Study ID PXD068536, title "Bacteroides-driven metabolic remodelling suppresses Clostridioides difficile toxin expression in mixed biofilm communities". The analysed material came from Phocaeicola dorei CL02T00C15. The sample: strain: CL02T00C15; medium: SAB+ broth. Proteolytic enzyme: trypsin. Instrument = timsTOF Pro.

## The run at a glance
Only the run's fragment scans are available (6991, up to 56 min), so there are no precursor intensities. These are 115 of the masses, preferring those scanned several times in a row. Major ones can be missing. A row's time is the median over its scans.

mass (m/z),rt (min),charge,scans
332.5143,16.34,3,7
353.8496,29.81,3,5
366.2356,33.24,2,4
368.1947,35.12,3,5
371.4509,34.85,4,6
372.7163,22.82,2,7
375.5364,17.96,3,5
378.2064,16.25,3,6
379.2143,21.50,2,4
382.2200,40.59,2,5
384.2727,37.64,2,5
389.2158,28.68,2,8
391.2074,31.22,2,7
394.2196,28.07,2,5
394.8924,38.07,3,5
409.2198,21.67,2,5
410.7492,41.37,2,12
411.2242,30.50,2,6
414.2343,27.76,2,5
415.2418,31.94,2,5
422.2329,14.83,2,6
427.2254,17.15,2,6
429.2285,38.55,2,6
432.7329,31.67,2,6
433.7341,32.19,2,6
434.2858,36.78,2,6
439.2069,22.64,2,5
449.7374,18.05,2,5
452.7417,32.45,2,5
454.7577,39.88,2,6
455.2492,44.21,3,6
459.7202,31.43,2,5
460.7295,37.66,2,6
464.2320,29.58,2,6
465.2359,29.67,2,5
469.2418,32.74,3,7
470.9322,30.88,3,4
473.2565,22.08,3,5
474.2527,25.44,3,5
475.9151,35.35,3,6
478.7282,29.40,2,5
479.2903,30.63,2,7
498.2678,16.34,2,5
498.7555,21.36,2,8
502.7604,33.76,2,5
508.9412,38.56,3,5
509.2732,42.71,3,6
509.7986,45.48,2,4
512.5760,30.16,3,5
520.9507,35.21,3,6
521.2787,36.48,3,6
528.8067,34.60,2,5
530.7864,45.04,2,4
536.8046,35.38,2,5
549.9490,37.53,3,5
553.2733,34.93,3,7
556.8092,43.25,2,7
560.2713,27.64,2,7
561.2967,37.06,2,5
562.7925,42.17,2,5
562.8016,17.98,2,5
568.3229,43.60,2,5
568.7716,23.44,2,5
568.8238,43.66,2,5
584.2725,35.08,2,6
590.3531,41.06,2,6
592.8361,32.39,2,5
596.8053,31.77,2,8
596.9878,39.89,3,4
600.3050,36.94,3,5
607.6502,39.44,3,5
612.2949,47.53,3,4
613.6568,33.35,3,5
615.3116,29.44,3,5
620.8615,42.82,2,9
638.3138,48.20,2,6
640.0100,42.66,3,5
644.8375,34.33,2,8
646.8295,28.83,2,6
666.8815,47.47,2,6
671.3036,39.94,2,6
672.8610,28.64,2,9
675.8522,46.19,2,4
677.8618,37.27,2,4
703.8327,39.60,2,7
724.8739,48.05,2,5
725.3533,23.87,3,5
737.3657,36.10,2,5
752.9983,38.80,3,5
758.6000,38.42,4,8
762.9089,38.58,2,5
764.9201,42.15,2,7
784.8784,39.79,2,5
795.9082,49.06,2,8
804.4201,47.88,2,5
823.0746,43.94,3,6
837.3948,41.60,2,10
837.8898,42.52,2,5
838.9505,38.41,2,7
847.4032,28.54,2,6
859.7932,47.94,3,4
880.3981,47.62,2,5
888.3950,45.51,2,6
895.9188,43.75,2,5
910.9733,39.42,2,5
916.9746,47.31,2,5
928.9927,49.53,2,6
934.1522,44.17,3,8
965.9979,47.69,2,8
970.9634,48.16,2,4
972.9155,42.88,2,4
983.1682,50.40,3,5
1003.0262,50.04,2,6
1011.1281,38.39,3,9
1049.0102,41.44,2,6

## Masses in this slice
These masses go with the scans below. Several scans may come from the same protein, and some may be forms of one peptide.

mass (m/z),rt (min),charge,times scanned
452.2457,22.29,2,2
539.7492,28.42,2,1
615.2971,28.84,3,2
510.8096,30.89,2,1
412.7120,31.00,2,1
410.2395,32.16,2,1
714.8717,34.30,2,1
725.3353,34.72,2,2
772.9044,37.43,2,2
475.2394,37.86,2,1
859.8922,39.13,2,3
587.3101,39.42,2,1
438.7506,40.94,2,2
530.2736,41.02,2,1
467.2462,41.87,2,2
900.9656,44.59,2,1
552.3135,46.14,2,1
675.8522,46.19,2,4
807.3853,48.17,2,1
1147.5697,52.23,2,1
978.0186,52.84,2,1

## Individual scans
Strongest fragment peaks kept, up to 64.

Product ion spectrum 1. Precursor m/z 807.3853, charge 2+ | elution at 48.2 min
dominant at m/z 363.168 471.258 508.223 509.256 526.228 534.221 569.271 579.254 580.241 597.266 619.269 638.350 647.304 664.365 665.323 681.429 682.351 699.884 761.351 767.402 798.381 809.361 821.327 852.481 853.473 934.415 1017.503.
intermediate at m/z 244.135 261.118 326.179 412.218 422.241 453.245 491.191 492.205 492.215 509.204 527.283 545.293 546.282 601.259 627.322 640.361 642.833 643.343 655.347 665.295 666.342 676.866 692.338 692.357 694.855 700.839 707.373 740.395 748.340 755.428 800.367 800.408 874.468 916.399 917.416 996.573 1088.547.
Labelled peaks: 492.215 (y4+) | 692.338 (y6+) | 1017.503 (y9+) | 509.256 (y9++) | 1088.547 (y10+) | 363.168 (b3+) | 526.228 (b4+) | 597.266 (b5+) | 508.223 (b4-H2O+) | 509.204 (b4-NH3+) | 579.254 (b5-H2O+) | 580.241 (b5-NH3+) | 569.271 (a5+) | 798.381 (prec-H2O++)
Best match: QFSYAPLDTVMEGR (fairly high, 90%)

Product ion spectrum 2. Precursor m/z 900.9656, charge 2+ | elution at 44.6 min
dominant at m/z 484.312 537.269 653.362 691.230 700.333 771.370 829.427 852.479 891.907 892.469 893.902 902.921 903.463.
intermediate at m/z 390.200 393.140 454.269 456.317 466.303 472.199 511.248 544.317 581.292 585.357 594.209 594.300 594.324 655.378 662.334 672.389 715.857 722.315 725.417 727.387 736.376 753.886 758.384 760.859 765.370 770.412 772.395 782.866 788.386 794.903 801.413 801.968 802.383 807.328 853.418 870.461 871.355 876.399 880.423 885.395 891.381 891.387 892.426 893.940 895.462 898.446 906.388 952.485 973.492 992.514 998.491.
Labelled peaks: 544.317 (y5+) | 829.427 (y8+) | 715.857 (y15++) | 772.395 (y16++) | 484.312 (b5+) | 585.357 (b6+) | 672.389 (b7+) | 466.303 (b5-H2O+) | 456.317 (a5+)
Best match: SIGILTSGGDAPGMNAAIR (fairly high, 90%)

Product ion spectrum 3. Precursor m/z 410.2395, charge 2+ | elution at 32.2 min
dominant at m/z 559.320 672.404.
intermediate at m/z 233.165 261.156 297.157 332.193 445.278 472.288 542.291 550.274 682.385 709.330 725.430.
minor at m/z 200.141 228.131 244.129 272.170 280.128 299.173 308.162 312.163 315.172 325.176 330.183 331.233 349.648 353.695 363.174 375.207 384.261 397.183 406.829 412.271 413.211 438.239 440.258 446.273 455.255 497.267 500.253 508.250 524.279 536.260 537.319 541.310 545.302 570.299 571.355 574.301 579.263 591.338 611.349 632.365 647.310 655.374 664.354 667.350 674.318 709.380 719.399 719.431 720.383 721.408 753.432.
Labelled peaks: 332.193 (y3+) | 445.278 (y4+) | 672.404 (y6+) | 261.156 (b2+) | 375.207 (b3+) | 559.320 (b5+) | 244.129 (y2-NH3+) | 315.172 (y3-NH3+) | 655.374 (y6-NH3+) | 541.310 (b5-H2O+) | 542.291 (b5-NH3+) | 233.165 (a2+) | 299.173 (int NLA)
Best match: FINLANK (high, 99%)

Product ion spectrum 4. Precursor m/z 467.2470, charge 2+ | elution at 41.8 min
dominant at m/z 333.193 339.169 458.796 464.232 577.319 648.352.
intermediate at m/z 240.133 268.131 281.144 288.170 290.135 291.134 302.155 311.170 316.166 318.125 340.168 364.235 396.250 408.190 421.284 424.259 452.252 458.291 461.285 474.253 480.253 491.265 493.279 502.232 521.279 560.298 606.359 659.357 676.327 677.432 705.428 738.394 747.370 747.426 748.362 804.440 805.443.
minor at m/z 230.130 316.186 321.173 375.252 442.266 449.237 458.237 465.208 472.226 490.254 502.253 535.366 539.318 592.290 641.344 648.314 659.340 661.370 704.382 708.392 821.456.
Labelled peaks: 333.193 (y2+) | 464.232 (y3+) | 577.319 (y4+) | 648.352 (y5+) | 747.426 (y6+) | 804.440 (y7+) | 316.166 (y2-NH3+) | 560.298 (y4-NH3+) | 268.131 (b3-H2O+) | 339.169 (b4-H2O+) | 452.252 (b5-H2O+) | 458.237 (prec-H2O++) | 290.135 (int MW-CO) | 318.125 (int MW)
Best match: EGVAIMWK (high, 99%)

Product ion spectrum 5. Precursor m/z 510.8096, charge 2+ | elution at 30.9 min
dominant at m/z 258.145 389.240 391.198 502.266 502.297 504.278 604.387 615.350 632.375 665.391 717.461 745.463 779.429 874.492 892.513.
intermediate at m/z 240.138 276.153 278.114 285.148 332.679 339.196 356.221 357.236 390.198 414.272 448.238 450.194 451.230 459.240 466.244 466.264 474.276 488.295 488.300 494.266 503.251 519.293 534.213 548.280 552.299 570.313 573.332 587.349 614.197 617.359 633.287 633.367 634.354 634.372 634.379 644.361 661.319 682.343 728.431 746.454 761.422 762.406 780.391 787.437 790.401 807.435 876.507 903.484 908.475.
Labelled peaks: 276.153 (y2+) | 389.240 (y3+) | 665.391 (y5+) | 779.429 (y6+) | 892.513 (y7+) | 519.293 (b4+) | 632.375 (b5+) | 745.463 (b6+) | 874.492 (b7+) | 258.145 (y2-H2O+) | 761.422 (y6-H2O+) | 762.406 (y6-NH3+) | 339.196 (b3-NH3+) | 502.266 (b4-NH3+) | 615.350 (b5-NH3+) | 728.431 (b6-NH3+) | 717.461 (a6+) | 502.297 (prec-NH3++) | 278.114 (int NY) | 391.198 (int LNY) | 504.278 (int LNYL)
Best match: KLNYLIEK (high, 99%)

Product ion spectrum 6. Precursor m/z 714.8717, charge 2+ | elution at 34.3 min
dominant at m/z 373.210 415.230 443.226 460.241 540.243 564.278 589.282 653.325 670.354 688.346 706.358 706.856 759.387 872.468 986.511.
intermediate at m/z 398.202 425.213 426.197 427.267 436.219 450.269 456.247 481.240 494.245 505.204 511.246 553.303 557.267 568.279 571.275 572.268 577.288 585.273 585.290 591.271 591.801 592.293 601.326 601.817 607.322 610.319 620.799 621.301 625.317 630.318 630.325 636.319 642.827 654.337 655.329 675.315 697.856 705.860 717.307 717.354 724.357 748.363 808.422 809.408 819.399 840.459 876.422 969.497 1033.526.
Labelled peaks: 373.210 (y3+) | 460.241 (y4+) | 589.282 (y5+) | 688.346 (y6+) | 759.387 (y7+) | 872.468 (y8+) | 986.511 (y9+) | 607.322 (y11++) | 443.226 (b5+) | 557.267 (b6+) | 670.354 (b7+) | 840.459 (b9+) | 969.497 (b10+) | 571.275 (y5-H2O+) | 425.213 (b5-H2O+) | 426.197 (b5-NH3+) | 540.243 (b6-NH3+) | 653.325 (b7-NH3+) | 724.357 (b8-NH3+) | 415.230 (a5+) | 705.860 (prec-H2O++) | 706.358 (prec-NH3++)
Best match: GSANLNIAVESPEK (high, 99%)

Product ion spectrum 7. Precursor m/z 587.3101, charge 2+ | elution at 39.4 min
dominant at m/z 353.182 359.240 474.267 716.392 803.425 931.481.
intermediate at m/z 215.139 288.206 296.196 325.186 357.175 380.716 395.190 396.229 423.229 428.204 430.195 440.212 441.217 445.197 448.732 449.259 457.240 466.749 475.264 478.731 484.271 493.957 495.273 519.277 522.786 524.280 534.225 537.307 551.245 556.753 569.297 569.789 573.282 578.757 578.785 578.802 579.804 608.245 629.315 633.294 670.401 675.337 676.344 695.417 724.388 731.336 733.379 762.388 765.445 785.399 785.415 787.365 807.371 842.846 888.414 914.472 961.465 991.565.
Labelled peaks: 288.206 (y2+) | 359.240 (y3+) | 474.267 (y4+) | 716.392 (y6+) | 803.425 (y7+) | 931.481 (y8+) | 522.786 (y9++) | 457.240 (y4-NH3+) | 785.415 (y7-H2O+) | 353.182 (b3-H2O+) | 440.212 (b4-H2O+) | 215.139 (a2+) | 578.802 (prec-NH3++)
Best match: ELQSELDALR (high, 99%)

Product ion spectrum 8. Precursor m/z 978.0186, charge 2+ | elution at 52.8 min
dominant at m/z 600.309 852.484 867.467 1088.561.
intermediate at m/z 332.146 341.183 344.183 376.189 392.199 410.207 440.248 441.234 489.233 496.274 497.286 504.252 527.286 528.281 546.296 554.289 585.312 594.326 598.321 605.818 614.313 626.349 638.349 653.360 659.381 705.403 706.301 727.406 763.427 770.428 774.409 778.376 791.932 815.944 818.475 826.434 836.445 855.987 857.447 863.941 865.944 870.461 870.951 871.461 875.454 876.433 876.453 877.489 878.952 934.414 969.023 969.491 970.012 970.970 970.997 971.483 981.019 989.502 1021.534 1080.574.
Labelled peaks: 600.309 (y5+) | 770.428 (y7+) | 867.467 (y8+) | 1080.574 (y10+) | 546.296 (b5+) | 659.381 (b6+) | 774.409 (b7+) | 875.454 (b8+) | 989.502 (b9+) | 1088.561 (b10+) | 528.281 (b5-H2O+) | 857.447 (b8-H2O+) | 971.483 (b9-H2O+) | 969.023 (prec-H2O++) | 969.491 (prec-NH3++) | 376.189 (int LFD)
Best match: ALFDVLDTNVPGLPQAER (fairly high, 90%)

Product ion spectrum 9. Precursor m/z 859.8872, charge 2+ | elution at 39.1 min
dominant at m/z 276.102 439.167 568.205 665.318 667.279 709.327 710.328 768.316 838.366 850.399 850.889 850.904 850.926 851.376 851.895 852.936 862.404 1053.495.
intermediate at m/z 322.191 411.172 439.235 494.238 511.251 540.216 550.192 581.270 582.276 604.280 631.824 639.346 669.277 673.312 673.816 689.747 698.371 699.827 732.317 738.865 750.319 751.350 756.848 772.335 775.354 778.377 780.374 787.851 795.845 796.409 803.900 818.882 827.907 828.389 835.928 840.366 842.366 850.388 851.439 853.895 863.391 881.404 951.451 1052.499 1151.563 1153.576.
Labelled peaks: nothing assigned
Best match: unidentified

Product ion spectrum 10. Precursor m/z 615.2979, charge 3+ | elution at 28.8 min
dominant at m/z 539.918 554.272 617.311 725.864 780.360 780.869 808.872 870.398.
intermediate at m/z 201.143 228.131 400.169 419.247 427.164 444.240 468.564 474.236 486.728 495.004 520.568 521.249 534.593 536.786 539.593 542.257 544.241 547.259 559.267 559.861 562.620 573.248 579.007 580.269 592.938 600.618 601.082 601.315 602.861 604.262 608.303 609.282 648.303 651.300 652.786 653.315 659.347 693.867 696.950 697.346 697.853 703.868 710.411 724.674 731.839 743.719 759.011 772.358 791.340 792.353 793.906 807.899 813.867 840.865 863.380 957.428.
Labelled peaks: 651.300 (y5+) | 863.380 (y7+) | 731.839 (y13++) | 780.360 (y14++) | 808.872 (y15++) | 228.131 (b2+) | 840.865 (b16-NH3++) | 609.282 (prec-H2O+++)
Best match: NLGPGTPDTKPDPDEYK (fairly high, 90%)

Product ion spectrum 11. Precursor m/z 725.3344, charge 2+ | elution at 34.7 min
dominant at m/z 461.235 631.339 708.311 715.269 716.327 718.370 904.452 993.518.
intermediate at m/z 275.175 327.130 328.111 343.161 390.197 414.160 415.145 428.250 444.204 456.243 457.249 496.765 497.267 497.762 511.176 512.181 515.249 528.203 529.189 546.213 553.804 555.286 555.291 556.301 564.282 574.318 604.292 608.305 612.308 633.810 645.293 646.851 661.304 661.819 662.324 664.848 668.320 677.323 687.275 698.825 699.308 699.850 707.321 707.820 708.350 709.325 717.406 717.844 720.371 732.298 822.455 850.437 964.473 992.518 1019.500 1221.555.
Labelled peaks: 275.175 (y3+) | 390.197 (y4+) | 461.235 (y5+) | 574.318 (y6+) | 631.339 (y7+) | 718.370 (y8+) | 904.452 (y9+) | 661.304 (y13++) | 546.213 (b5+) | 732.298 (b6+) | 444.204 (y5-NH3+) | 327.130 (b3-H2O+) | 328.111 (b3-NH3+) | 414.160 (b4-H2O+) | 415.145 (b4-NH3+) | 528.203 (b5-H2O+) | 529.189 (b5-NH3+) | 715.269 (b6-NH3+) | 716.327 (prec-H2O++)
Best match: QTDSNWSGLADAGK (high, 99%)

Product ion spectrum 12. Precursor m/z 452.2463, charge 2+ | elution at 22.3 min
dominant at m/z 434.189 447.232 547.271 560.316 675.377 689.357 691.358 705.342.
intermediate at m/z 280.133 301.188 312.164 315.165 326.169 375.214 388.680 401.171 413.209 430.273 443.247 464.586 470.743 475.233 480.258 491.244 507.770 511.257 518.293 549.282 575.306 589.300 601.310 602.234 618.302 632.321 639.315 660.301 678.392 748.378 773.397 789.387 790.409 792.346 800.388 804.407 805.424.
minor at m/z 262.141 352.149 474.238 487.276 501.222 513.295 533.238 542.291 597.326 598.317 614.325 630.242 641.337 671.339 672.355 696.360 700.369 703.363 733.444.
Labelled peaks: 262.141 (y2+) | 434.189 (y4+) | 547.271 (y5+) | 618.302 (y6+) | 705.342 (y7+) | 804.407 (y8+)
Best match: VVSAIGDDK (high, 99%)

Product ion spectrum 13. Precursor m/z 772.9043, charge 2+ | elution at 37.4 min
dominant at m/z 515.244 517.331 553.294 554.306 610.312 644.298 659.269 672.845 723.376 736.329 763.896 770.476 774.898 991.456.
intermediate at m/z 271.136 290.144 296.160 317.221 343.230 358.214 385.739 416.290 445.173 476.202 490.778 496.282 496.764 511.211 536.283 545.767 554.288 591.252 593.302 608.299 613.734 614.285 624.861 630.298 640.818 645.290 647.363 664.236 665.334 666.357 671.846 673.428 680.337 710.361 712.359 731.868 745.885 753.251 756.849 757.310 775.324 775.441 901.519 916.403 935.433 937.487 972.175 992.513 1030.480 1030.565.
Labelled peaks: 317.221 (y3+) | 416.290 (y4+) | 517.331 (y5+) | 673.428 (y7+) | 770.476 (y8+) | 385.739 (y8++) | 901.519 (y9+) | 1030.565 (y10+) | 672.845 (y14++) | 723.376 (y15++) | 515.244 (b6+) | 644.298 (b7+) | 775.324 (b8+) | 757.310 (b8-H2O+) | 763.896 (prec-H2O++)
Best match: VTAGGEEMPGVTVAVK (high, 99%)

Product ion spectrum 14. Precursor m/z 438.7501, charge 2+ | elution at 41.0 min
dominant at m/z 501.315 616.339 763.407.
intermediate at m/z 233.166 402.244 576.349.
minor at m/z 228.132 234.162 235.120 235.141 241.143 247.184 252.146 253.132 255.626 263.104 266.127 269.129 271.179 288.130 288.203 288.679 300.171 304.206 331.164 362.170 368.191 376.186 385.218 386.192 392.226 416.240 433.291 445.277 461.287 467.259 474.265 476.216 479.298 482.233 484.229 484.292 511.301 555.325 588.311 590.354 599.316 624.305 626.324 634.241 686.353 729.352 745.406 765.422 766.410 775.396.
Labelled peaks: 288.203 (y2+) | 402.244 (y3+) | 501.315 (y4+) | 616.339 (y5+) | 763.407 (y6+) | 376.186 (b3+) | 271.179 (y2-NH3+) | 385.218 (y3-NH3+) | 484.292 (y4-NH3+) | 599.316 (y5-NH3+) | 233.166 (a2+) | 228.132 (int NL) | 263.104 (int FD) | 362.170 (int FDV) | 476.216 (int FDVN)
Best match: IFDVNLR (high, 99%)

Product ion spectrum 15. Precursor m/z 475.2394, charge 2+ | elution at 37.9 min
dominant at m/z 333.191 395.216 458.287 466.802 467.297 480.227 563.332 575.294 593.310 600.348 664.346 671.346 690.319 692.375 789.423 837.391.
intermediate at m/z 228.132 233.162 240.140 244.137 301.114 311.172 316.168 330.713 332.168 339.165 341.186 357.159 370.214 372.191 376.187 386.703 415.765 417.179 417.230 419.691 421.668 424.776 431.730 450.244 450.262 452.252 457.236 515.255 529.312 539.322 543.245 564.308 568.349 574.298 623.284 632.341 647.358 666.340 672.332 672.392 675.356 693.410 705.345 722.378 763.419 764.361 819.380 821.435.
Against scan 4, the neutral mass is about 15.98 Da heavier. Shared peaks include scan 4's y2+. Shifted by that mass: that scan's y3+ to 480.227, y4+ to 593.310, y5+ to 664.346, y6+ to 763.419.
Labelled peaks: 333.191 (y2+) | 480.227 (y3+) | 593.310 (y4+) | 664.346 (y5+) | 763.419 (y6+) | 316.168 (y2-NH3+) | 529.312 (y4-CH4SO+) | 600.348 (y5-CH4SO+) | 339.165 (b4-H2O+) | 452.252 (b5-H2O+)
Best match: EGVAIM(+15.99)WK (fairly high, 90%)

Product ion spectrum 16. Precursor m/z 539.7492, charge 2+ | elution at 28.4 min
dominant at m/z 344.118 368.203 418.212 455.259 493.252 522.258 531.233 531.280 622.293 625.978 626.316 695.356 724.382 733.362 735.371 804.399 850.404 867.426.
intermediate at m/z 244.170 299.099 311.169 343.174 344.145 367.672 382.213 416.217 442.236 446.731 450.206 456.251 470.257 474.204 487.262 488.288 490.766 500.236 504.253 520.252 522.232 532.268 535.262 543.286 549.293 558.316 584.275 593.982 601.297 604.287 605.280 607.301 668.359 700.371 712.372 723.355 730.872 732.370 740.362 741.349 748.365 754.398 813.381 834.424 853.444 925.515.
Labelled peaks: 493.252 (y4+) | 622.293 (y5+) | 735.371 (y6+) | 850.404 (y7+) | 344.118 (b3+) | 604.287 (y5-H2O+) | 531.233 (prec-NH3++)
Best match: NNDIEGFNR (high, 99%)

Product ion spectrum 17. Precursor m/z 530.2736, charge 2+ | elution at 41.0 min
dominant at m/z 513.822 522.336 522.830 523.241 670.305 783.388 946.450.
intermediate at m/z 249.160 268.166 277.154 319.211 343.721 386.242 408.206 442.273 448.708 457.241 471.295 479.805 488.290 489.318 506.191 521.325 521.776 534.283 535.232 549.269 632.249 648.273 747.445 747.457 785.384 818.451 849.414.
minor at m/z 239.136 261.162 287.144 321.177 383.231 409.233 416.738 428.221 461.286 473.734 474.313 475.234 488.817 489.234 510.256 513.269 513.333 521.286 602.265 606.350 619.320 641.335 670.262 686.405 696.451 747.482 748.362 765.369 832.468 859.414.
Labelled peaks: 321.177 (y3+) | 408.206 (y4+) | 523.241 (y5+) | 670.305 (y6+) | 783.388 (y7+) | 946.450 (y8+) | 473.734 (y8++) | 277.154 (b2+) | 765.369 (y7-H2O+) | 249.160 (a2+)
Best match: LYLFDSSSK (high, 99%)

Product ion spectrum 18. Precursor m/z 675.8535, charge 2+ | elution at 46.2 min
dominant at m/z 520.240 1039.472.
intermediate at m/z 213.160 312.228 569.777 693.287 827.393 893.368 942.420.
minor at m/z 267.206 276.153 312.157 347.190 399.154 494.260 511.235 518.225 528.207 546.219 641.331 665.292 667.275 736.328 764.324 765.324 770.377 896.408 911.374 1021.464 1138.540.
Labelled peaks: 942.420 (y8+) | 1039.472 (y9+) | 520.240 (y9++) | 1138.540 (y10+) | 569.777 (y10++) | 213.160 (b2+) | 312.228 (b3+) | 1021.464 (y9-H2O+) | 511.235 (y9-H2O++)
Best match: VLVPNGEFYANK (fairly high, 90%)

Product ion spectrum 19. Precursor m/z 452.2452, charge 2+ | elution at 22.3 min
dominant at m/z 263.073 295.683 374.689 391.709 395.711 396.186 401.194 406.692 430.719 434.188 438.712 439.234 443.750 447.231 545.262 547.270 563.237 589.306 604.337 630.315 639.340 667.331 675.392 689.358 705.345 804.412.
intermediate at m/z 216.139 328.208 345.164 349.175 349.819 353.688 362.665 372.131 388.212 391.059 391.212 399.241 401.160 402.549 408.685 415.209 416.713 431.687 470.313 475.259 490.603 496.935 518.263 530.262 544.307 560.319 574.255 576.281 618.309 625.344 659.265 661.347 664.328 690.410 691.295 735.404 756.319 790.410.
The same precursor as scan 12 and at about the same time. The peaks in common include that scan's y4+, y5+, y6+, y7+ and y8+.
Labelled peaks: 434.188 (y4+) | 547.270 (y5+) | 618.309 (y6+) | 705.345 (y7+) | 804.412 (y8+)
Best match: VVSAIGDDK (high, 99%)

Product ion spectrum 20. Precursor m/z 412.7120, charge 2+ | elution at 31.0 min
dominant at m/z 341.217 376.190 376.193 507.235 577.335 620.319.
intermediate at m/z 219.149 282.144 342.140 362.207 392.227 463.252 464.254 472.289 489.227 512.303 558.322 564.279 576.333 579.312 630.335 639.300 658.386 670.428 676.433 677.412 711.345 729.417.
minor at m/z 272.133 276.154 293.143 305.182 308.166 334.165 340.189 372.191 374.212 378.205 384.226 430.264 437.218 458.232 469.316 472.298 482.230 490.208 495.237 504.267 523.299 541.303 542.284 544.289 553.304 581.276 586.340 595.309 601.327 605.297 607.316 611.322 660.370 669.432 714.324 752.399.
Labelled peaks: 376.193 (y3+) | 507.235 (y4+) | 620.319 (y5+) | 272.133 (y2-NH3+) | 489.227 (y4-H2O+) | 490.208 (y4-NH3+)
Best match: GFIMSNR (fairly high, 90%)

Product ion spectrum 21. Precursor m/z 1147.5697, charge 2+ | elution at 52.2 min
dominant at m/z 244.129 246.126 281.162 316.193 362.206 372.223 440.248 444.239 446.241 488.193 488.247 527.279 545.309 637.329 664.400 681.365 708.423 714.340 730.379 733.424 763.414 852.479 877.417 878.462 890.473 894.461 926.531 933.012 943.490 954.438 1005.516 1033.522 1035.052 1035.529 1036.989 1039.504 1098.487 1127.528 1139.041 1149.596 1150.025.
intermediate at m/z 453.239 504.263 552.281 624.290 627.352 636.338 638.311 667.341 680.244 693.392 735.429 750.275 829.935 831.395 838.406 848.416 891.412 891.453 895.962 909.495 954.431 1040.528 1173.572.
Labelled peaks: 488.247 (y4+) | 714.340 (y6+) | 446.241 (b5+) | 545.309 (b6+) | 763.414 (b8+) | 281.162 (b4-H2O+)
Best match: VGAAFVFAPSVEEIYPEPDTR (fairly high, 90%)

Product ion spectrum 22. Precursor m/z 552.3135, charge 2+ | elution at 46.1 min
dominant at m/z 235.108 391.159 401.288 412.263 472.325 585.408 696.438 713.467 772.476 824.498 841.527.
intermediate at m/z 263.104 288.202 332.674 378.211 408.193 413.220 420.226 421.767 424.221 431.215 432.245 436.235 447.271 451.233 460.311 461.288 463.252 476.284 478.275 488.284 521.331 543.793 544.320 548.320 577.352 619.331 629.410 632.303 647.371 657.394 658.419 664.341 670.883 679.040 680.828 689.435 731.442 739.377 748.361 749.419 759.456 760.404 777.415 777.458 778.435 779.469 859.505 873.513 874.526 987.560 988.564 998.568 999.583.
Labelled peaks: 288.202 (y2+) | 401.288 (y3+) | 472.325 (y4+) | 585.408 (y5+) | 713.467 (y6+) | 841.527 (y7+) | 263.104 (b2+) | 391.159 (b3+) | 632.303 (b5+) | 696.438 (y6-NH3+) | 824.498 (y7-NH3+) | 235.108 (a2+)
Best match: DFQQLAIIR (high, 99%)

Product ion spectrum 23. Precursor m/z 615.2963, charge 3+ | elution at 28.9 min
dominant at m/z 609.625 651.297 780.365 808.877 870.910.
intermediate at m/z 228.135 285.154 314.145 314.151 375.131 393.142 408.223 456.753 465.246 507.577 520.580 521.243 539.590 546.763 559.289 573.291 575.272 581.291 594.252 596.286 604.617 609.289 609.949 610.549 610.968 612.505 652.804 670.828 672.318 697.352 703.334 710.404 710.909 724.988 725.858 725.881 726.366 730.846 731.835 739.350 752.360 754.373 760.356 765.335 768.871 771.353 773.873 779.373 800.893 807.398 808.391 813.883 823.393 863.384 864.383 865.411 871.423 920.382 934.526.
Same precursor as scan 10 and at about the same time. Recurring here: scan 10's b2+, y5+, y7+, y13++, y14++ and y15++.
Labelled peaks: 651.297 (y5+) | 863.384 (y7+) | 546.763 (y9++) | 652.804 (y11++) | 731.835 (y13++) | 780.365 (y14++) | 520.580 (y14+++) | 808.877 (y15++) | 539.590 (y15+++) | 865.411 (y16++) | 228.135 (b2+) | 285.154 (b3+) | 752.360 (b8+) | 703.334 (b14++) | 771.353 (y14-H2O++) | 609.289 (prec-H2O+++) | 609.625 (prec-NH3+++)
Best match: NLGPGTPDTKPDPDEYK (high, 99%)

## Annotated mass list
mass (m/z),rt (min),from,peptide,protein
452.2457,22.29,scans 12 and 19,VVSAIGDDK,Fructokinase (A0AA37KF13)
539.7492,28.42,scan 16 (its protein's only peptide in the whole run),NNDIEGFNR,NigD-like protein (A0A4Q5HN02) (rests on one peptide)
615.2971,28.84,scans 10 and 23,NLGPGTPDTKPDPDEYK,Minor fimbrium subunit Mfa1 C-terminal domain-containing protein (A0A858XL44)
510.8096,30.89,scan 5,KLNYLIEK,Fructokinase (A0AA37KF13)
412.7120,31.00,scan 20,GFIMSNR,Minor fimbrium subunit Mfa1 C-terminal domain-containing protein (A0A858XL44)
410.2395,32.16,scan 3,FINLANK,Minor fimbrium subunit Mfa1 C-terminal domain-containing protein (A0A858XL44)
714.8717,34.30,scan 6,GSANLNIAVESPEK,Minor fimbrium subunit Mfa1 C-terminal domain-containing protein (A0A858XL44)
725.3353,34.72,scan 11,QTDSNWSGLADAGK,Minor fimbrium subunit Mfa1 C-terminal domain-containing protein (A0A858XL44)
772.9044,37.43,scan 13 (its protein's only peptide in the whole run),VTAGGEEMPGVTVAVK,TonB-dependent receptor (A0A5C6LFJ8) (rests on one peptide)
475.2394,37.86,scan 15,EGVAIM(+15.99)WK,GGGtGRT protein (A0A076J6W1)
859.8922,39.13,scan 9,unlabelled,-
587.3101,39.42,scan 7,ELQSELDALR,panC
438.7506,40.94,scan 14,IFDVNLR,Fructokinase (A0AA37KF13)
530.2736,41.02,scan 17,LYLFDSSSK,Minor fimbrium subunit Mfa1 C-terminal domain-containing protein (A0A858XL44)
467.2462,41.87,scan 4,EGVAIMWK,GGGtGRT protein (A0A076J6W1)
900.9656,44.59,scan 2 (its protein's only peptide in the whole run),SIGILTSGGDAPGMNAAIR,pfkA (rests on one peptide)
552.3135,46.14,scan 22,DFQQLAIIR,panC
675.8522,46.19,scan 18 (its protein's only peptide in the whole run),VLVPNGEFYANK,raiA (rests on one peptide)
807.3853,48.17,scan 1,QFSYAPLDTVMEGR,panC
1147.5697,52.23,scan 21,VGAAFVFAPSVEEIYPEPDTR,panC
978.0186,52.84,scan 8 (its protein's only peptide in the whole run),ALFDVLDTNVPGLPQAER,DUF4837 family protein (A0A5C6K166) (rests on one peptide)

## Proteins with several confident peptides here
- Scans 1, 7, 21 and 22: 4 peptides of Pantothenate synthetase (panC, A0AAE4LQM5). These scans cover residues 9-18, 85-119 and 150-158 of its 282 residues.
- Scans 3, 6, 10, 11, 17, 20 and 23: 6 peptides of Minor fimbrium subunit Mfa1 C-terminal domain-containing protein (GKD17_07700, A0A858XL44). These scans cover residues 80-88, 175-195, 243-249, 319-332 and 476-492 of its 514 residues.
- Scans 5, 12, 14 and 19: 3 peptides of Fructokinase (CE91St7_19370, A0AA37KF13). These scans cover residues 44-52, 65-72 and 151-157 of its 300 residues.